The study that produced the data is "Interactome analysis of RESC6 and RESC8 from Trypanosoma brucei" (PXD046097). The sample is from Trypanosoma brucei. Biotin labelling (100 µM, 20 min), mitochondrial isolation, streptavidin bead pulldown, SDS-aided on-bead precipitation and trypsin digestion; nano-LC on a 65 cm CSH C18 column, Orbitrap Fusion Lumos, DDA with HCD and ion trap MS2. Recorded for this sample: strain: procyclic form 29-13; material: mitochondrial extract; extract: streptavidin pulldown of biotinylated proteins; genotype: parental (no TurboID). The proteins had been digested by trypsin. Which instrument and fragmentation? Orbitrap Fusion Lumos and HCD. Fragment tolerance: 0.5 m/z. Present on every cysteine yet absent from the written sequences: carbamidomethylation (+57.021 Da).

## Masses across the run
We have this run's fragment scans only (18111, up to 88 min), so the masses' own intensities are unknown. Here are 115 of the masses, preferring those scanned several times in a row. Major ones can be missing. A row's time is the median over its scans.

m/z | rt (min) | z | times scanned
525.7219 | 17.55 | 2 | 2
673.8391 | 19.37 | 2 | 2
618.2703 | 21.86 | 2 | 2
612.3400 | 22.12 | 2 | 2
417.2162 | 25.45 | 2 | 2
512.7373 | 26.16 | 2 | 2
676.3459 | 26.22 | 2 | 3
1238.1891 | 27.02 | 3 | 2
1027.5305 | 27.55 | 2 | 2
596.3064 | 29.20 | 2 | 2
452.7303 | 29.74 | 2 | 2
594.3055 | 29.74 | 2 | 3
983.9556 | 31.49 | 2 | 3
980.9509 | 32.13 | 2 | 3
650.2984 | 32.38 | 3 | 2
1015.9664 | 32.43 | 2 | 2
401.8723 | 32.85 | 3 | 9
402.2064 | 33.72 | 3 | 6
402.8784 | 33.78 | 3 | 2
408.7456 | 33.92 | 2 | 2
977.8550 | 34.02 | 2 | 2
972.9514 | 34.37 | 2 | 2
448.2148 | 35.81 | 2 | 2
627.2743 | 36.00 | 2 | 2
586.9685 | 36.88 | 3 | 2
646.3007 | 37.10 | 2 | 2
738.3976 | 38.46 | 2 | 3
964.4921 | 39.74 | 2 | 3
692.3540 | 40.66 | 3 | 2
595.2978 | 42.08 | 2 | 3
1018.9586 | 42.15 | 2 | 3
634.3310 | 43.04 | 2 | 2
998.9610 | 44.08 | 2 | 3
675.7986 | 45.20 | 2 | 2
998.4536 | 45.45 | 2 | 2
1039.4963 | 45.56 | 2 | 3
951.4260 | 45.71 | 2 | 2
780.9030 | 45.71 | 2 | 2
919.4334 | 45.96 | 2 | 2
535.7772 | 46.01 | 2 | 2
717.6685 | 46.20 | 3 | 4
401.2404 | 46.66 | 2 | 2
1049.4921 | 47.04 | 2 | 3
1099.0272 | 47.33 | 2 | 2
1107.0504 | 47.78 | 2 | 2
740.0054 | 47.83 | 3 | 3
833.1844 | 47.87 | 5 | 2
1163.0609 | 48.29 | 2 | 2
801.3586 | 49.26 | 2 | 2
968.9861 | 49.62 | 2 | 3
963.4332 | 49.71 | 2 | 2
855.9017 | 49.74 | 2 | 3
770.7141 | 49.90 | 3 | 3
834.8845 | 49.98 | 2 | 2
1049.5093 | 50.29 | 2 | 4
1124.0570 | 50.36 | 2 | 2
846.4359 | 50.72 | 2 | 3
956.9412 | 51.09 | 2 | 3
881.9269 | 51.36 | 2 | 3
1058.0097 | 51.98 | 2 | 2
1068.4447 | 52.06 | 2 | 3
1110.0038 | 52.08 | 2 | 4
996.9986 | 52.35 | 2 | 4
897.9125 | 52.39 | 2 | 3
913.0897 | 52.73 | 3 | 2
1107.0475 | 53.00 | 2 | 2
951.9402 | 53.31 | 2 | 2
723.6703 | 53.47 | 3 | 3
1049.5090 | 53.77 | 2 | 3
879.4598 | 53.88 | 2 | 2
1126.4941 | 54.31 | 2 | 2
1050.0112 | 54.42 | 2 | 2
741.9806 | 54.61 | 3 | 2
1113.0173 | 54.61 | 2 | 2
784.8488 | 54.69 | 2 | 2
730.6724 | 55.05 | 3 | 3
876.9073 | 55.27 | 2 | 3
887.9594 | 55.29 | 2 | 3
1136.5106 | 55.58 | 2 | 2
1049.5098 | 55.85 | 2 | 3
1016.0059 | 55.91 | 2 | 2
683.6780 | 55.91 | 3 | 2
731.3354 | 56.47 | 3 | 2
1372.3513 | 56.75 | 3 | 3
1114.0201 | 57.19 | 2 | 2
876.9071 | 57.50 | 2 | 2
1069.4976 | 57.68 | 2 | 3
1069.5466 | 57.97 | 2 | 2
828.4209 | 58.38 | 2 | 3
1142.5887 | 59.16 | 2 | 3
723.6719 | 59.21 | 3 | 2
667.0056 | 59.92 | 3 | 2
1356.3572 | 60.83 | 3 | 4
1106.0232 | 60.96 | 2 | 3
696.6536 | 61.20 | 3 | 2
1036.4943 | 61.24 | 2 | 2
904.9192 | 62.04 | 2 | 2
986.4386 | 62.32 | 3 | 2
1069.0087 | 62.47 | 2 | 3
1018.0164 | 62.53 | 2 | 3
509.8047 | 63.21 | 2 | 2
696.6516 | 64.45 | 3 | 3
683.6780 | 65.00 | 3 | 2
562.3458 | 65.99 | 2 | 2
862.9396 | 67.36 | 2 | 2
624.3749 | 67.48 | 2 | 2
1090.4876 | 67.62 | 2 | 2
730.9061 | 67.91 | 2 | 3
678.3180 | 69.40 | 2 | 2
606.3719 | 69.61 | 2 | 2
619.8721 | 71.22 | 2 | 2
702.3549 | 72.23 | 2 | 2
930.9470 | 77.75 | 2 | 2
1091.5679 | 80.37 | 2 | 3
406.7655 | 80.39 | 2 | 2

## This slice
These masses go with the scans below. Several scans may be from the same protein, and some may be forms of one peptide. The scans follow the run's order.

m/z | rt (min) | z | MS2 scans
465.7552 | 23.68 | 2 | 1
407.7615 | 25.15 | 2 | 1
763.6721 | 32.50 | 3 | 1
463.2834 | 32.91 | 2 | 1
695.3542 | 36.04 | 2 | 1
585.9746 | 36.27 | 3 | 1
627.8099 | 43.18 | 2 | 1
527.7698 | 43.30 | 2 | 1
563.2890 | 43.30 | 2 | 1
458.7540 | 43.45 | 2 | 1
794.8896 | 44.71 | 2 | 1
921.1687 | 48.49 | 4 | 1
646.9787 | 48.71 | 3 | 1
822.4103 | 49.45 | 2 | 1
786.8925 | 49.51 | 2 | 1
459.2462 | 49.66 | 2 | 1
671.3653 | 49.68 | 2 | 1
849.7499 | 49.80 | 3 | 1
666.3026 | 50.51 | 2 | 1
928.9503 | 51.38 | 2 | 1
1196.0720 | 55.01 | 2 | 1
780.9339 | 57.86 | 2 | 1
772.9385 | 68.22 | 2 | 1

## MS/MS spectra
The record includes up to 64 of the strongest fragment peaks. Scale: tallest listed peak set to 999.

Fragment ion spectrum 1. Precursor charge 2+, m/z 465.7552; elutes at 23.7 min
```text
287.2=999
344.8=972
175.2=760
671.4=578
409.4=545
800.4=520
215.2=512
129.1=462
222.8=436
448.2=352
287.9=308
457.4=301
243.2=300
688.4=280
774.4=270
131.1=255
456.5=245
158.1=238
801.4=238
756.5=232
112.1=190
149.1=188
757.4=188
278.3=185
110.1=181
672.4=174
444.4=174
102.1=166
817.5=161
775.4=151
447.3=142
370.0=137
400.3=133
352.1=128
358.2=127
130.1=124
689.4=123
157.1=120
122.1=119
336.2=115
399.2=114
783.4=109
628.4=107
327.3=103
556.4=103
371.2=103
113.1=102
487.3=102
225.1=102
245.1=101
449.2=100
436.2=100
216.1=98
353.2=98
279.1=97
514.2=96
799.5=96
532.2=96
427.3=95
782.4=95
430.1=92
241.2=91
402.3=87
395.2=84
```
Fragment assignments:
175.2: y1 +R
444.4: y3 +RL
688.4: y5 +ED
344.8: y5^2
801.4: y6 +I
243.2: b2 +EI
487.3: b4 +ED
756.5: b6 +RL
158.1: y1-NH3
427.3: y3-NH3
671.4: y5-NH3
225.1: b2-H2O
102.1: a1
215.2: a2
672.4: y5-NH3 iso1
689.4: y5 iso1
Ranking:
* EIEDRLR (prob. 0.70)

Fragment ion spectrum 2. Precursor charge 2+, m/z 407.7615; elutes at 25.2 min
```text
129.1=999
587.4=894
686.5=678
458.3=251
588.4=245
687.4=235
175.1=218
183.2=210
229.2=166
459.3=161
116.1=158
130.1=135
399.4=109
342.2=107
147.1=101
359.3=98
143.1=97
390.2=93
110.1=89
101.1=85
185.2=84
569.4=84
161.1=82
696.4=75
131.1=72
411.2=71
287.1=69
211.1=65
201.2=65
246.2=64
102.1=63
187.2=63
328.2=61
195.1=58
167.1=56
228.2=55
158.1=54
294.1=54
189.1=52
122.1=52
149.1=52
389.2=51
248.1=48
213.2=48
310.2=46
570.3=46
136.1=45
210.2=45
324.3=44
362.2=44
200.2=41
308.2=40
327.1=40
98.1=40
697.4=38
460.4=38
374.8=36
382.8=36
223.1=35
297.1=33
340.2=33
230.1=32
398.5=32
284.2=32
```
Fragment assignments:
175.1: y1 +R
246.2: y2 +A
359.3: y3 +L
458.3: y4 +V
587.4: y5 +E
686.5: y6 +V
569.4: b5
158.1: y1-NH3
229.2: y2-NH3
342.2: y3-NH3
210.2: b2-H2O
211.1: b2-NH3
340.2: b3-NH3
101.1: a1
200.2: a2
588.4: y5 iso1
687.4: y6 iso1
Ranking:
* KVEVLAR (prob. 0.99)

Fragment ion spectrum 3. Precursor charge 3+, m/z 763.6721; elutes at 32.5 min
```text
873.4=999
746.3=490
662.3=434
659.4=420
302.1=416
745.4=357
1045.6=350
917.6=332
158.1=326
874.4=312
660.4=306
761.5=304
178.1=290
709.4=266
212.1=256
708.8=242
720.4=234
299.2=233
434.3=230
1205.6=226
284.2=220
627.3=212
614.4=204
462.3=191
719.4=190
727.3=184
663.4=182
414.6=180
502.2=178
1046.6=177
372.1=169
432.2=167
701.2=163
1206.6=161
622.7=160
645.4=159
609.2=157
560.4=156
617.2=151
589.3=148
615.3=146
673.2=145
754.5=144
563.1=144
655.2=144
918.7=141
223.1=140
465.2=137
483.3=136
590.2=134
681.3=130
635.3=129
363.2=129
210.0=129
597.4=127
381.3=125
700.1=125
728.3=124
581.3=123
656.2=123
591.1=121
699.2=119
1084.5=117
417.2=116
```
Fragment assignments:
284.2: y2 +HK
483.3: y4 +AQ
614.4: y5 +M
761.5: y6 +F
381.3: y6^2
917.6: y8 +GV
1045.6: y10 +GA
1205.6: y11 +C
708.8: y13^2 +PN
502.2: b4
662.3: b5 +C
873.4: b7 +PN
1084.5: b9 +PN
622.7: b10^2 +C
663.4: b5 iso1
874.4: b7 iso1
918.7: y8 iso1
1046.6: y10 iso1
1206.6: y11 iso1
Ranking:
* TRDECPNPNCGAGVFMAQHK (prob. 0.99)

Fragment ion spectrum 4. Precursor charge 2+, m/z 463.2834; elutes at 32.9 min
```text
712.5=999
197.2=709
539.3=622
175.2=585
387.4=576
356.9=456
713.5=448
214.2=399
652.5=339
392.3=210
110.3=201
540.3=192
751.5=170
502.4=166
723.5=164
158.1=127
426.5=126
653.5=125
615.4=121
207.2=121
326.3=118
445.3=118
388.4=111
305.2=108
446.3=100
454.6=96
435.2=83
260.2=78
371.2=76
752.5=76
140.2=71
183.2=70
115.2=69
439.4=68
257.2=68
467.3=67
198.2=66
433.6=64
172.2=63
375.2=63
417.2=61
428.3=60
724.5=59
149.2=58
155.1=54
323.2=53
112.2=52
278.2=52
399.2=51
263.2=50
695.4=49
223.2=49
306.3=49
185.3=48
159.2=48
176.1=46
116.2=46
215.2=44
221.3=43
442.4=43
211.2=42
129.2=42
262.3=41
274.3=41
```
Fragment assignments:
175.2: y1 +R
274.3: y2 +V
387.4: y3 +L
502.4: y4 +D
615.4: y5 +L
712.5: y6 +P
356.9: y6^2
214.2: b2 +GR
539.3: b5 +PLD
652.5: b6 +L
751.5: b7 +V
158.1: y1-NH3
257.2: y2-NH3
695.4: y6-NH3
197.2: b2-NH3
723.5: a7
454.6: p-H2O^2
388.4: y3 iso1
540.3: b5 iso1
653.5: b6 iso1
713.5: y6 iso1
752.5: b7 iso1
Ranking:
* GRPLDLVR (prob. 0.99)

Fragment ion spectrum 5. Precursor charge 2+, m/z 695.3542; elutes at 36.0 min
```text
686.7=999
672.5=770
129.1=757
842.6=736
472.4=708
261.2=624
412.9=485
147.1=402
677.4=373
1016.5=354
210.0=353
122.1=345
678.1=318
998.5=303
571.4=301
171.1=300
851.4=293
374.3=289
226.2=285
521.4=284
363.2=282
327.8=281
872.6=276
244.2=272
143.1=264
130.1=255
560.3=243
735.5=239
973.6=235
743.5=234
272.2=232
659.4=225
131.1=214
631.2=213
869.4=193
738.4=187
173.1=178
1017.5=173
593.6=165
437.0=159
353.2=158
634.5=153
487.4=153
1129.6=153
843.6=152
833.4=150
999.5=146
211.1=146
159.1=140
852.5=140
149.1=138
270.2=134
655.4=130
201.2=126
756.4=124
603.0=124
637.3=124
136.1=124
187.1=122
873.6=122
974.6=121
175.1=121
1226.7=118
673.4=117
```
Fragment assignments:
147.1: y1 +K
261.2: y2 +N
374.3: y3 +L
521.4: y4 +F
634.5: y5 +L
735.5: y6 +T
872.6: y7 +H
437.0: y7^2
973.6: y8 +T
487.4: y8^2
187.1: b2 +EG
655.4: b6
756.4: b7 +T
869.4: b8 +L
1016.5: b9 +F
1129.6: b10 +L
129.1: y1-H2O
244.2: y2-NH3
270.2: b3-H2O
637.3: b6-H2O
738.4: b7-H2O
851.4: b8-H2O
998.5: b9-H2O
1226.7: b11-NH3
159.1: a2
686.7: p-H2O^2
852.5: b8-H2O iso1
873.6: y7 iso1
974.6: y8 iso1
999.5: b9-H2O iso1
1017.5: b9 iso1
Ranking:
* EGTETHTLFLNK (prob. 0.99)

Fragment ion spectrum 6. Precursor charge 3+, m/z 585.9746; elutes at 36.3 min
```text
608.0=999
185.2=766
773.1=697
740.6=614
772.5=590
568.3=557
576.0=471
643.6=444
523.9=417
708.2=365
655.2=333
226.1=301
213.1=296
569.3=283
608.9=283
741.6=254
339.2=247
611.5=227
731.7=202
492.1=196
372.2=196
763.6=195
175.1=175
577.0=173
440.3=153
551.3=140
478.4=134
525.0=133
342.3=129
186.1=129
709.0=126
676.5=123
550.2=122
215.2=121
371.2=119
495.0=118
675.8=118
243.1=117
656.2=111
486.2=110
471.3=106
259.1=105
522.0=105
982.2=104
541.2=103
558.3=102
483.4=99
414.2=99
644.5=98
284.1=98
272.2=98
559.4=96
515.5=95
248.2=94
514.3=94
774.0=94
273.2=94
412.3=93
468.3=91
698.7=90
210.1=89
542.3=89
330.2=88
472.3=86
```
Fragment assignments:
175.1: y1 +R
676.5: y5
523.9: y9^2
608.0: y11^2 +PA
643.6: y12^2 +A
708.2: y13^2 +E
772.5: y14^2 +E
213.1: b2 +VI
342.3: b3 +E
471.3: b4 +E
412.3: b8^2
185.2: a2
Ranking:
* VIEEAPAP(ox)GLSVDMRR (prob. 0.55)
* VIEEAPAPGLSVDM(ox)RR (prob. 0.15)
Too few site-determining ions to place the modification firmly.

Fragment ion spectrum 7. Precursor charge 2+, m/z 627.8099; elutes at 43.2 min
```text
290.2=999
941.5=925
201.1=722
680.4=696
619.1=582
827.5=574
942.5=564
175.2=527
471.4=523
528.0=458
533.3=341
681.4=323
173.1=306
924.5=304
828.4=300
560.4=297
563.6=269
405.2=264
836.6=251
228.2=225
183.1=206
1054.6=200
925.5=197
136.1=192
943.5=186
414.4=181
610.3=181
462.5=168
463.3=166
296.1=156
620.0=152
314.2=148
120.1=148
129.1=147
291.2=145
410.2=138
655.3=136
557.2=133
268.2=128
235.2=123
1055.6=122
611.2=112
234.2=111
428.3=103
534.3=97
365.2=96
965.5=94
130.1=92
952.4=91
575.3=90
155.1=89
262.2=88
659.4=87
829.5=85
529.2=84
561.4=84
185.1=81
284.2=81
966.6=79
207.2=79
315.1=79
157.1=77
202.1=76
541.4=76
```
Fragment assignments:
175.2: y1 +R
290.2: y2 +D
405.2: y3 +D
533.3: y4 +K
680.4: y5 +F
827.5: y6 +F
414.4: y6^2
941.5: y7 +N
471.4: y7^2
1054.6: y8 +I
528.0: y8^2
563.6: y9^2 +A
201.1: b2 +EA
314.2: b3 +I
428.3: b4 +N
575.3: b5 +F
965.5: b8 +FKD
157.1: y1-H2O
924.5: y7-NH3
183.1: b2-H2O
296.1: b3-H2O
410.2: b4-H2O
557.2: b5-H2O
173.1: a2
619.1: p-H2O^2
120.1: Imm-F
534.3: y4 iso1
681.4: y5 iso1
828.4: y6 iso1
925.5: y7-NH3 iso1
942.5: y7 iso1
1055.6: y8 iso1
Ranking:
* EAINFFKDDR (prob. 0.99)

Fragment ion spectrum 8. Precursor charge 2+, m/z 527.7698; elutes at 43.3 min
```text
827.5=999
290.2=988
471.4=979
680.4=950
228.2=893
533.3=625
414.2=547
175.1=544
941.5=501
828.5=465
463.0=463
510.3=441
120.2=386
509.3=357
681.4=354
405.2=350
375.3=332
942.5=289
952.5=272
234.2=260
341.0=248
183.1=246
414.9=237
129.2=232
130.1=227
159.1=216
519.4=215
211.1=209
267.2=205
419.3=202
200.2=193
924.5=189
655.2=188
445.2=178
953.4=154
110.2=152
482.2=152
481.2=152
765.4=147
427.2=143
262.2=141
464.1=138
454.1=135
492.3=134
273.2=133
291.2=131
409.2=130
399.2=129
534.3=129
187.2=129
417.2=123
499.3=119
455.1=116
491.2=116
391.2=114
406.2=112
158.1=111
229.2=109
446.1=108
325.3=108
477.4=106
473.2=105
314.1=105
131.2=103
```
Relative to scan 7, this peptide measures about 200.08 Da lighter. Shared peaks include that scan's y2, y3, y4, y5, y6, y6^2, y7 and y7^2. Moved by the same mass: that scan's b4 to 228.2 (b2 here), b5 to 375.3 (b3 here), b8 to 765.4 (b6 here).
Fragment assignments:
175.1: y1 +R
290.2: y2 +D
405.2: y3 +D
533.3: y4 +K
267.2: y4^2
680.4: y5 +F
827.5: y6 +F
414.2: y6^2
941.5: y7 +N
471.4: y7^2
228.2: b2 +IN
375.3: b3 +F
765.4: b6 +FKD
273.2: y2-NH3
924.5: y7-NH3
211.1: b2-NH3
200.2: a2
120.2: Imm-F
406.2: y3 iso1
534.3: y4 iso1
681.4: y5 iso1
828.5: y6 iso1
942.5: y7 iso1
Ranking:
* INFFKDDR (prob. 0.99)

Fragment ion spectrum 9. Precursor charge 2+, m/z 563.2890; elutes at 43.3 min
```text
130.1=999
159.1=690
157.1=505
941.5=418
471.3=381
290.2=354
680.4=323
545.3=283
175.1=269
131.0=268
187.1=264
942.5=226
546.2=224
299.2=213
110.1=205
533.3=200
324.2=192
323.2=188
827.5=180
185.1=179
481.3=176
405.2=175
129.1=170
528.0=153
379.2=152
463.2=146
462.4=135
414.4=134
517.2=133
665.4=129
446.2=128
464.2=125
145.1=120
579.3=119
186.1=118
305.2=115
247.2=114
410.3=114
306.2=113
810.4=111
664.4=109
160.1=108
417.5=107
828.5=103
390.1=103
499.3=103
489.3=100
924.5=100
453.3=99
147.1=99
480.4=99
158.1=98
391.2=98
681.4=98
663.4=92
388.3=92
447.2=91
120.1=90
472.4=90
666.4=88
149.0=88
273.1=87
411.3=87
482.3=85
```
Against scan 8, the neutral mass is about 71.04 Da heavier. The peaks in common include scan 8's y2, y3, y4, y5, y6, y6^2, y7 and y7^2. Moved by the same mass: that scan's b2 to 299.2 (b3 here), b3 to 446.2 (b4 here).
Fragment assignments:
175.1: y1 +R
290.2: y2 +D
405.2: y3 +D
533.3: y4 +K
680.4: y5 +F
827.5: y6 +F
414.4: y6^2
941.5: y7 +N
471.3: y7^2
528.0: y8^2 +I
185.1: b2 +AI
299.2: b3 +N
446.2: b4 +F
273.1: y2-NH3
663.4: y5-NH3
810.4: y6-NH3
924.5: y7-NH3
157.1: a2 or y1-H2O
120.1: Imm-F
681.4: y5 iso1
828.5: y6 iso1
942.5: y7 iso1
Ranking:
* AINFFKDDR (prob. 0.99)

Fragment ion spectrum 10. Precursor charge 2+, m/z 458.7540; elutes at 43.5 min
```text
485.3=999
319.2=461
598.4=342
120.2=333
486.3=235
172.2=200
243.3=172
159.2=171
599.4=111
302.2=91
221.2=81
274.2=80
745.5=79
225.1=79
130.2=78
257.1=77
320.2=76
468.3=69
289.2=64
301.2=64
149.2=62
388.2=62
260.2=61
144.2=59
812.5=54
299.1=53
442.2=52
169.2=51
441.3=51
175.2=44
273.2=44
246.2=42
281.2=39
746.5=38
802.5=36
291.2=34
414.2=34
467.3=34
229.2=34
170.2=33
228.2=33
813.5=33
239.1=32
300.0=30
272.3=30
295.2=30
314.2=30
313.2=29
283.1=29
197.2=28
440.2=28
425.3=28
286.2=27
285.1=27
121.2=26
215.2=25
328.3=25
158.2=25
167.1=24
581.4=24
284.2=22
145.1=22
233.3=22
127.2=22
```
Fragment assignments:
175.2: y1 +R
289.2: y3 +GG
388.2: y4 +V
485.3: y5 +P
243.3: y5^2
598.4: y6 +L
745.5: y7 +F
802.5: y8 +G
172.2: b2 +NG
319.2: b3 +F
215.2: y2-NH3
468.3: y5-NH3
581.4: y6-NH3
301.2: b3-H2O
302.2: b3-NH3
414.2: b4-H2O
144.2: a2
291.2: a3
120.2: Imm-F
486.3: y5 iso1
599.4: y6 iso1
746.5: y7 iso1
Ranking:
* NGFLPVGGR (prob. 0.99)

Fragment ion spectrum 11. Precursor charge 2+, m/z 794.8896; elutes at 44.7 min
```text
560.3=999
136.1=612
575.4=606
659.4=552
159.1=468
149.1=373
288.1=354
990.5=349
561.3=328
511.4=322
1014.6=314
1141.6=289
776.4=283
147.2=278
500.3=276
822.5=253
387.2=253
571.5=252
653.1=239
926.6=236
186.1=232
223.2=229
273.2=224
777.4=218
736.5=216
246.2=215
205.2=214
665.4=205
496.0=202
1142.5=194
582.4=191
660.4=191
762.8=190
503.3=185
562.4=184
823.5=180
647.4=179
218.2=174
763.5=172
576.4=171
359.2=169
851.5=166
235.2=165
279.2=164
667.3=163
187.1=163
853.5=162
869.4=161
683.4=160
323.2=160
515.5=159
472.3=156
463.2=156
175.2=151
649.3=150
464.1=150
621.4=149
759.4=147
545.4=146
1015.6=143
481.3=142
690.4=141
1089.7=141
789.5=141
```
Fragment assignments:
147.2: y1 +K
218.2: y2 +A
575.4: y5 +PM(ox)I
690.4: y6 +D
853.5: y7 +Y
990.5: y8 +H
496.0: y8^2
1089.7: y9 +V
545.4: y9^2
288.1: b3 +GDD
387.2: b4 +V
500.3: b5 +L
736.5: b7 +VH
1014.6: b9 +YD
359.2: a4
472.3: a5
571.5: a6
136.1: Imm-Y
576.4: y5 iso1
1015.6: b9 iso1
Ranking:
* GDDVLVHYDPM(ox)IAK (prob. 0.95)
* GDDVLVHYDP(ox)MIAK (prob. 0.05)
Too few site-determining ions to place the modification firmly.

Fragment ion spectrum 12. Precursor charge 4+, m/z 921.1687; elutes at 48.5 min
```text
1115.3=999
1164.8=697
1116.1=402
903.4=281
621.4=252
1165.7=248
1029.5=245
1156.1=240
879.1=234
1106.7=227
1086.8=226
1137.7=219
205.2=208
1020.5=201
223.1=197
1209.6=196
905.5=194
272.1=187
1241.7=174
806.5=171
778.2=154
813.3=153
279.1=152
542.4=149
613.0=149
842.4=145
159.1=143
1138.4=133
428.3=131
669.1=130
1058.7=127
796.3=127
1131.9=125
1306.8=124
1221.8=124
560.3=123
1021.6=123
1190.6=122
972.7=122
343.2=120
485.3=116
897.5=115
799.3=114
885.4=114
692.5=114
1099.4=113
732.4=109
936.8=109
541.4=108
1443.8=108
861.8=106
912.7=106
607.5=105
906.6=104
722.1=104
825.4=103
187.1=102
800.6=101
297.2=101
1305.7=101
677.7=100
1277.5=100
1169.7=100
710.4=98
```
Fragment assignments:
272.1: y2 +PR
343.2: y3 +A
692.5: y5 +YW
806.5: y6 +N
905.5: y7 +V
560.3: y9^2 +VD
1190.6: y10 +A
1305.7: y11 +D
722.1: y12^2 +H
879.1: y15^2 +NEA
936.8: y16^2 +D
1086.8: y19^2 +DNA
1115.3: y20^2 +G
1164.8: y21^2 +V
1241.7: b11
621.4: b11^2
1020.5: y8 or b19^2
1137.7: b31^3 or y30^3
906.6: y7 iso1
Ranking:
* SANPQEKNENELVGDNADNEAHDAVDVNYWAPR (prob. 0.99)

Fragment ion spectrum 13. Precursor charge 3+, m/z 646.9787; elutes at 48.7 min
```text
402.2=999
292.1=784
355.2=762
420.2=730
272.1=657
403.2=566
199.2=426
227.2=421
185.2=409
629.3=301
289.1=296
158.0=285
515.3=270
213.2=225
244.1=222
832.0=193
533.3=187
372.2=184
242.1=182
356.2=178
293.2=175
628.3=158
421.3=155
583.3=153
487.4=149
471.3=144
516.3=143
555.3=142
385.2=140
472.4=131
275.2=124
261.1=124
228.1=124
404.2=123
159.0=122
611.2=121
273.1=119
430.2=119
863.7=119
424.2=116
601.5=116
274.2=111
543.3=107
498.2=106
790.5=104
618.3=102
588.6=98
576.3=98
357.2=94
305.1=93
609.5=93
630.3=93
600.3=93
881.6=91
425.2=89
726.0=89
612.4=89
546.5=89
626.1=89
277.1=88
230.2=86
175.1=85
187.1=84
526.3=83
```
Fragment assignments:
305.1: y3 +SAK
546.5: y9^2
726.0: y12^2 +ETE
213.2: b2 +IV
618.3: b5 +M(ox)EE
498.2: b8^2 +TEF
471.3: b4-H2O
600.3: b5-H2O
185.2: a2
790.5: y13^2 or y7-NH3
Ranking:
* IVM(ox)EETEFHLM(ox)LESAK (prob. 0.90)

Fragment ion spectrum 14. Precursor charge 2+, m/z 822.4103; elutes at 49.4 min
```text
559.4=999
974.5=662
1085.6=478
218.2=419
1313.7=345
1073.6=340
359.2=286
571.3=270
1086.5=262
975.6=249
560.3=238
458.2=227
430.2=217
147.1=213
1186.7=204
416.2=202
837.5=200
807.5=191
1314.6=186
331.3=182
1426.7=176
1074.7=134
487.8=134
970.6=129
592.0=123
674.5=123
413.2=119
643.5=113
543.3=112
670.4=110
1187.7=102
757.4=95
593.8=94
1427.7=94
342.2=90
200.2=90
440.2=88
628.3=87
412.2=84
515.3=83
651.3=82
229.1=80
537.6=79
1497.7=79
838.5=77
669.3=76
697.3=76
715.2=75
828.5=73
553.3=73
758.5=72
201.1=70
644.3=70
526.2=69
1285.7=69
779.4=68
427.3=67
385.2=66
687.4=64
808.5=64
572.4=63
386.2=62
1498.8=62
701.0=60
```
Fragment assignments:
147.1: y1 +K
218.2: y2 +A
331.3: y3 +I
559.4: y5 +PM
674.5: y6 +D
837.5: y7 +Y
974.5: y8 +H
487.8: y8^2
1073.6: y9 +V
1186.7: y10 +L
593.8: y10^2
643.5: y11^2 +V
701.0: y12^2 +D
359.2: b4
458.2: b5 +V
571.3: b6 +L
670.4: b7 +V
807.5: b8 +H
970.6: b9 +Y
1085.6: b10 +D
592.0: b11^2 +P
1313.7: b12 +M
1426.7: b13 +I
1497.7: b14 +A
200.2: y2-H2O
342.2: b4-NH3
440.2: b5-H2O
553.3: b6-H2O
430.2: a5
779.4: a8
543.3: a6 or b10^2
560.3: y5 iso1
572.4: b6 iso1
808.5: b8 iso1
838.5: y7 iso1
975.6: y8 iso1
1074.7: y9 iso1
1086.5: b10 iso1
1187.7: y10 iso1
1314.6: b12 iso1
1427.7: b13 iso1
Ranking:
* AGDDVLVHYDPMIAK (prob. 0.99)

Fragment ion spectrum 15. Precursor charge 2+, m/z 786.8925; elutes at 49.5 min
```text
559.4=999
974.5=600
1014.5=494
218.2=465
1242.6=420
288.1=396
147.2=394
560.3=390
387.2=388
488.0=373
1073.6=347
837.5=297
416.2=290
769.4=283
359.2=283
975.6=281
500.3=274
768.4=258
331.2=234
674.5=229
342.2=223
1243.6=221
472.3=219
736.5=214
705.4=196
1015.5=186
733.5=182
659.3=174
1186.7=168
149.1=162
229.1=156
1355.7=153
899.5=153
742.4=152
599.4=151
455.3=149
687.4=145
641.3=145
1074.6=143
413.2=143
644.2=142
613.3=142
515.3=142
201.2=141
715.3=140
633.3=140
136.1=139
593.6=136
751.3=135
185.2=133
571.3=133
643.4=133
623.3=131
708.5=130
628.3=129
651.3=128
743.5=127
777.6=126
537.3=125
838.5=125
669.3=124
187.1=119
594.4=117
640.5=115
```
Against scan 11, this peptide measures about 15.99 Da lighter. Recurring here: that scan's b3, b4, b5, b7, b9, y1 and y2. Shifted by that mass, divided by the ion's charge: scan 11's y5 to 559.4, y6 to 674.5, y7 to 837.5, y8 to 974.5, y8^2 to 488.0.
Fragment assignments:
147.2: y1 +K
218.2: y2 +A
331.2: y3 +I
559.4: y5 +PM
674.5: y6 +D
837.5: y7 +Y
974.5: y8 +H
488.0: y8^2
1073.6: y9 +V
537.3: y9^2
1186.7: y10 +L
643.4: y11^2 +V
288.1: b3 +GDD
387.2: b4 +V
500.3: b5 +L
599.4: b6 +V
736.5: b7 +H
899.5: b8 +Y
1014.5: b9 +D
1242.6: b11 +PM
1355.7: b12 +I
201.2: y2-NH3
359.2: a4
472.3: a5
571.3: a6
708.5: a7
136.1: Imm-Y
560.3: y5 iso1
838.5: y7 iso1
975.6: y8 iso1
1015.5: b9 iso1
1074.6: y9 iso1
1243.6: b11 iso1
Ranking:
* GDDVLVHYDPMIAK (prob. 0.99)

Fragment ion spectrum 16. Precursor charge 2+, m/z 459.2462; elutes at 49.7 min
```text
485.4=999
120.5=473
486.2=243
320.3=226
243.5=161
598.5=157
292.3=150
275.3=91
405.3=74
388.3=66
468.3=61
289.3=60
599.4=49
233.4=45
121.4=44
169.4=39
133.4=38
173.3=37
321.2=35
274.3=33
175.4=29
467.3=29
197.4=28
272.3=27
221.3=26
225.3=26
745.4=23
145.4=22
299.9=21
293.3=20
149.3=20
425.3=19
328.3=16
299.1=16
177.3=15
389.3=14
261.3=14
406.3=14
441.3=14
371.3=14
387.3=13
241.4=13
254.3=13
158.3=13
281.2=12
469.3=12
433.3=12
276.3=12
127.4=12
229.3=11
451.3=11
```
Against scan 10, the neutral mass is about 0.98 Da heavier. The peaks in common include that scan's y1, y3, y4, y5, y5^2 and y6.
Fragment assignments:
175.4: y1 +R
289.3: y3 +GG
388.3: y4 +V
485.4: y5 +P
243.5: y5^2
598.5: y6 +L
299.9: y6^2
173.3: b2 +N(deam)G
320.3: b3 +F
272.3: y3-NH3
467.3: y5-H2O
468.3: y5-NH3
292.3: a3
405.3: a4
389.3: y4 iso1
469.3: y5-NH3 iso1
486.2: y5 iso1
599.4: y6 iso1
Ranking:
* N(deam)GFLPVGGR (prob. 0.99)

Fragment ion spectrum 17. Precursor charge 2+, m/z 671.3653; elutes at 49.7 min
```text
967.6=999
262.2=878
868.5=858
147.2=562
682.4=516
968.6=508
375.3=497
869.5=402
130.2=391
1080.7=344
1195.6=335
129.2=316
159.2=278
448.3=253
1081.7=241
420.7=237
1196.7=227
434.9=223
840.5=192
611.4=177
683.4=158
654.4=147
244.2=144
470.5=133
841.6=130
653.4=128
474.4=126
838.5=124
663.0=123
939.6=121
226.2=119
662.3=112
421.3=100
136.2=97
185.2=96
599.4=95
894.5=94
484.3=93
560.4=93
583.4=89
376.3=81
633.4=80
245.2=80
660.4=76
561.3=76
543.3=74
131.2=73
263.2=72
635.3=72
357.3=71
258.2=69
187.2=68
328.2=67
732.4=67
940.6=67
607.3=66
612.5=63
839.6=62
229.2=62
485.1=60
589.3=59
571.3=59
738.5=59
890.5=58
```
Fragment assignments: -
Ranking: not identified

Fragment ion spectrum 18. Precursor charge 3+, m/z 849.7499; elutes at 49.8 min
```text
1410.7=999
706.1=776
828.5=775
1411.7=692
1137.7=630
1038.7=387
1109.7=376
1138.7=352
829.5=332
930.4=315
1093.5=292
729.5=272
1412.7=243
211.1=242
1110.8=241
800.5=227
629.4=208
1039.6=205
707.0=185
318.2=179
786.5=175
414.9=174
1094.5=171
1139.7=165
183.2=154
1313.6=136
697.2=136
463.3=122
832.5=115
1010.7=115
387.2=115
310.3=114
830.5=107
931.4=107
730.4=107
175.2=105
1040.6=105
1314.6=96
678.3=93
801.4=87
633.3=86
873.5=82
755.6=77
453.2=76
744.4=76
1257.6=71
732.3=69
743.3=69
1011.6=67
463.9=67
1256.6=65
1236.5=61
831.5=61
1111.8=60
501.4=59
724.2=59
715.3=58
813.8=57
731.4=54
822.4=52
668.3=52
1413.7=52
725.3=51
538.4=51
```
Fragment assignments:
175.2: y1 +R
387.2: y3 +PD
501.4: y4 +N
629.4: y5 +Q
744.4: y6 +D
873.5: y7 +E
930.4: y8 +G
1093.5: y9 +Y
1256.6: y10 +Y
1313.6: y11 +G
1410.7: y12 +P
706.1: y12^2
755.6: y13^2 +V
729.5: b7
828.5: b8 +V
414.9: b8^2
463.3: b9^2 +P
1038.7: b10 +I
1137.7: b11 +V
1010.7: a10
800.5: a8 or b15-H2O^2
730.4: b7 iso1
829.5: b8 iso1
931.4: y8 iso1
1039.6: b10 iso1
1094.5: y9 iso1
1138.7: b11 iso1
1314.6: y11 iso1
1411.7: y12 iso1
Ranking:
* RIMEAAGVPIVPGYYGEDQNPDR (prob. 0.99)

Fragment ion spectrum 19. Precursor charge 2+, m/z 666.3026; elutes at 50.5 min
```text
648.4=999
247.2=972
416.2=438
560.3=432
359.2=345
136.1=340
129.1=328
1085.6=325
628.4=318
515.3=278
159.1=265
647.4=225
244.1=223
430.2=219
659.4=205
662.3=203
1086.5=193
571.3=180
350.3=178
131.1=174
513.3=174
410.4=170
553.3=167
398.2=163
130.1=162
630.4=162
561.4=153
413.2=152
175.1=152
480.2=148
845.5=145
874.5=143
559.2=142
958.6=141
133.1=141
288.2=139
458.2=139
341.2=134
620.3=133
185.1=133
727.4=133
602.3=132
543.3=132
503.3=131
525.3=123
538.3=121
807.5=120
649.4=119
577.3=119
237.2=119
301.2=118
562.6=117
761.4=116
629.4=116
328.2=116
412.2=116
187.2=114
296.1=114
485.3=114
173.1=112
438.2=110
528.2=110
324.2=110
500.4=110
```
Against scan 14, the neutral mass is about 312.22 Da lighter. Shared peaks include that scan's b4, b5, b6, b8 and b10. Moved by the same mass: that scan's y5 to 247.2 (y2 here), y7 to 525.3 (y4 here), y8 to 662.3 (y5 here), y9 to 761.4 (y6 here), y10 to 874.5 (y7 here).
Fragment assignments:
247.2: y2 +PM
525.3: y4 +YD
662.3: y5 +H
761.4: y6 +V
874.5: y7 +L
602.3: y10^2 +DDV
129.1: b2 +AG
244.1: b3 +D
359.2: b4 +D
458.2: b5 +V
571.3: b6 +L
807.5: b8 +VH
1085.6: b10 +YD
341.2: b4-H2O
553.3: b6-H2O
430.2: a5
543.3: a6 or b10^2
136.1: Imm-Y
1086.5: b10 iso1
Ranking:
* AGDDVLVHYDPM (prob. 0.99)

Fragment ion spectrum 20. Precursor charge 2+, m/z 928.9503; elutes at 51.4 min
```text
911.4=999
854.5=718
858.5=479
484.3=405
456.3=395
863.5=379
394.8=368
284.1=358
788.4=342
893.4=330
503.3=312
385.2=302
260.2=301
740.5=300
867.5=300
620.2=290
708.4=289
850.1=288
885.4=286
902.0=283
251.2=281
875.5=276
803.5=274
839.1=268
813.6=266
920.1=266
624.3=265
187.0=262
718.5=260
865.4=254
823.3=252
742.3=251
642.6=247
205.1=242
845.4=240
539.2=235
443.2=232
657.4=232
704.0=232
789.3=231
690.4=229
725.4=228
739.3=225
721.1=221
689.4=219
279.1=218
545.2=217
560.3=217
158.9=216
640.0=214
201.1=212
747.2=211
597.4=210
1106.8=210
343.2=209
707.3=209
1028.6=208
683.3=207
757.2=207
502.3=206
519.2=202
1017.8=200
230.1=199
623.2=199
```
Fragment assignments: -
Ranking: not identified

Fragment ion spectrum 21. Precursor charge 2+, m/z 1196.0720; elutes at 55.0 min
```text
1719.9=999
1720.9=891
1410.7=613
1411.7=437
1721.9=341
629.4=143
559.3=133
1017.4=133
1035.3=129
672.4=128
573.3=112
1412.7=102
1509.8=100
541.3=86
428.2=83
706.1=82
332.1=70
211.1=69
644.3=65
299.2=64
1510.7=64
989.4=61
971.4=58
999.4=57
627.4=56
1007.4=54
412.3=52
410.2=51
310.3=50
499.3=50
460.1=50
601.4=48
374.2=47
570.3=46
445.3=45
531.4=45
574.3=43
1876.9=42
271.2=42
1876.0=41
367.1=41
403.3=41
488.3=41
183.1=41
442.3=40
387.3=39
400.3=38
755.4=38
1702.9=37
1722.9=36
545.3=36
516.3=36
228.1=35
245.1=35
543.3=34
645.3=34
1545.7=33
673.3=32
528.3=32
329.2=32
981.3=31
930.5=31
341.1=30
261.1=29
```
Against scan 18, this peptide measures about 156.10 Da lighter. Recurring here: scan 18's y3, y5, y8, y12, y12^2 and y13^2. Moved by the same mass: that scan's b7 to 573.3 (b6 here), b8 to 672.4 (b7 here).
Fragment assignments:
387.3: y3 +PDR
629.4: y5 +QN
930.5: y8 +GED
1410.7: y12
706.1: y12^2
1509.8: y13 +V
755.4: y13^2
1719.9: y15 +PI
1876.0: y17 +GV
245.1: b2 +IM
374.2: b3 +E
445.3: b4 +A
516.3: b5 +A
573.3: b6 +G
672.4: b7 +V
1702.9: y15-NH3
228.1: b2-NH3
428.2: b4-NH3
488.3: a5
545.3: a6
644.3: a7
574.3: b6 iso1
673.3: b7 iso1
1411.7: y12 iso1
1510.7: y13 iso1
1720.9: y15 iso1
1876.9: y17 iso1
Ranking:
* IMEAAGVPIVPGYYGEDQNPDR (prob. 0.99)

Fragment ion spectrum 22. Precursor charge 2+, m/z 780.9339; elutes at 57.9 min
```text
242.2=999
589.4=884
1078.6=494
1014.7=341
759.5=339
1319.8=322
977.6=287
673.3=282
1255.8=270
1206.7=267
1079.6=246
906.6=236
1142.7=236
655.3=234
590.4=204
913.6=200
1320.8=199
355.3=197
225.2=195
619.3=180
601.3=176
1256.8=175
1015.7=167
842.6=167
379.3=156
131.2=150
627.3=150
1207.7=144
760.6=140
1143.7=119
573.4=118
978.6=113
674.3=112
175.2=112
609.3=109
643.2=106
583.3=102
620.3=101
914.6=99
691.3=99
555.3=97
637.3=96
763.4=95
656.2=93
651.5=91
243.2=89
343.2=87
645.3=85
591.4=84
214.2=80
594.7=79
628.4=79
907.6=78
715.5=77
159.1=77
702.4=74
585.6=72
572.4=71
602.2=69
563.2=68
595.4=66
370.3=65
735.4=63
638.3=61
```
Fragment assignments:
175.2: y1 +R
379.3: y3 +GF
589.4: y5 +PL
702.4: y6 +L
759.5: y7 +G
906.6: y8 +M(ox)
977.6: y9 +A
1078.6: y10 +T
1206.7: y11 +Q
1319.8: y12 +L
242.2: b2 +LQ
355.3: b3 +L
572.4: y5-NH3
715.5: y13-H2O^2
225.2: b2-NH3
214.2: a2
590.4: y5 iso1
760.6: y7 iso1
907.6: y8 iso1
978.6: y9 iso1
1079.6: y10 iso1
1207.7: y11 iso1
1320.8: y12 iso1
Ranking:
* LQLQTAM(ox)GLPLGFR (prob. 0.99)

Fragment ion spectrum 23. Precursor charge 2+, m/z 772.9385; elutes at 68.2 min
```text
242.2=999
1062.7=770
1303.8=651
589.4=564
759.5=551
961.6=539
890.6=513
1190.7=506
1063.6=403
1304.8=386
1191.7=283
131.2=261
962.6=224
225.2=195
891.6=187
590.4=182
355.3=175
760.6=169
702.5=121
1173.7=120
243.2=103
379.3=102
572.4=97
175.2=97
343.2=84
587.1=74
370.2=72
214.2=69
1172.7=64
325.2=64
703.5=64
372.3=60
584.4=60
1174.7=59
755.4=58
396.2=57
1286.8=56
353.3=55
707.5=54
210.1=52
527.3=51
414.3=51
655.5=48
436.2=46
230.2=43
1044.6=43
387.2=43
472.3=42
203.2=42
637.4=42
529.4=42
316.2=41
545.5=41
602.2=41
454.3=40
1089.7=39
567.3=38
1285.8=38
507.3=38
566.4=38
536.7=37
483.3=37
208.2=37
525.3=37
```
Compared with scan 22, this peptide measures about 15.99 Da lighter. The peaks in common include scan 22's b2, b3, y1, y3, y5, y6 and y7. Shifted by that mass: that scan's y8 to 890.6, y9 to 961.6, y10 to 1062.7, y11 to 1190.7, y12 to 1303.8.
Fragment assignments:
175.2: y1 +R
379.3: y3 +GF
589.4: y5 +PL
702.5: y6 +L
759.5: y7 +G
890.6: y8 +M
961.6: y9 +A
1062.7: y10 +T
1190.7: y11 +Q
1303.8: y12 +L
242.2: b2 +LQ
355.3: b3 +L
483.3: b4 +Q
584.4: b5 +T
655.5: b6 +A
572.4: y5-NH3
1044.6: y10-H2O
1172.7: y11-H2O
1173.7: y11-NH3
1285.8: y12-H2O
1286.8: y12-NH3
225.2: b2-NH3
566.4: b5-H2O
567.3: b5-NH3
637.4: b6-H2O
214.2: a2
590.4: y5 iso1
703.5: y6 iso1
760.6: y7 iso1
891.6: y8 iso1
962.6: y9 iso1
1063.6: y10 iso1
1174.7: y11-NH3 iso1
1191.7: y11 iso1
1304.8: y12 iso1
Ranking:
* LQLQTAMGLPLGFR (prob. 0.99)

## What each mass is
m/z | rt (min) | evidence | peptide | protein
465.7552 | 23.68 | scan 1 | EIEDRLR (uncertain) | -
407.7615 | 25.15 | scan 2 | KVEVLAR | 60S ribosomal protein L21E, putative (Q4FKD4)
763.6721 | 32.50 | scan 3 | TRDECPNPNCGAGVFMAQHK | Tb07.28B13.250
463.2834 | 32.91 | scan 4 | GRPLDLVR | Tb08.10K10.840
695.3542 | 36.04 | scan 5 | EGTETHTLFLNK | Paraflagellar rod component (Q389K9)
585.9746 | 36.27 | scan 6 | VIEEAPAP(ox)GLSVDMRR (uncertain) | Tb08.10K10.840, if the peptide is right
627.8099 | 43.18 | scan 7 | EAINFFKDDR | Tb08.10K10.840
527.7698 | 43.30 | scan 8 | INFFKDDR | Tb08.10K10.840
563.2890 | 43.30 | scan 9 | AINFFKDDR | Tb08.10K10.840
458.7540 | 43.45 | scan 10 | NGFLPVGGR | Tb08.10K10.840
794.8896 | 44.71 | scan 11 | GDDVLVHYDPM(ox)IAK (site uncertain) | Tb08.10K10.840
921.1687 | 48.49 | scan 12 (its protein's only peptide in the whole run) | SANPQEKNENELVGDNADNEAHDAVDVNYWAPR | AQP1 (rests on one peptide)
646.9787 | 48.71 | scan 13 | IVM(ox)EETEFHLM(ox)LESAK | Tb08.10K10.840
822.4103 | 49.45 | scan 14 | AGDDVLVHYDPMIAK | Tb08.10K10.840
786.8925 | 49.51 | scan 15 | GDDVLVHYDPMIAK | Tb08.10K10.840
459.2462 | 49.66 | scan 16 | N(deam)GFLPVGGR | Tb08.10K10.840
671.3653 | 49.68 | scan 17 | no label | -
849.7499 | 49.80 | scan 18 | RIMEAAGVPIVPGYYGEDQNPDR | Tb08.10K10.840
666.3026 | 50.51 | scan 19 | AGDDVLVHYDPM | Tb08.10K10.840
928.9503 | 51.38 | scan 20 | no label | -
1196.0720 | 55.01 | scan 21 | IMEAAGVPIVPGYYGEDQNPDR | Tb08.10K10.840
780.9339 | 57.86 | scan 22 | LQLQTAM(ox)GLPLGFR | Tb08.10K10.840
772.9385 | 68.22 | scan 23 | LQLQTAMGLPLGFR | Tb08.10K10.840

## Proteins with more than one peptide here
- Scans 4, 7, 8, 9, 10, 11, 13, 14, 15, 16, 18, 19, 21, 22 and 23: 12 peptides of 3-methylcrotonyl-CoA carboxylase, putative (Tb08.10K10.840, Q57YQ4). These scans cover residues 131-153, 180-195, 197-206, 319-340, 362-370 and 395-409 of its 678 residues. Scan 6 may belong here too.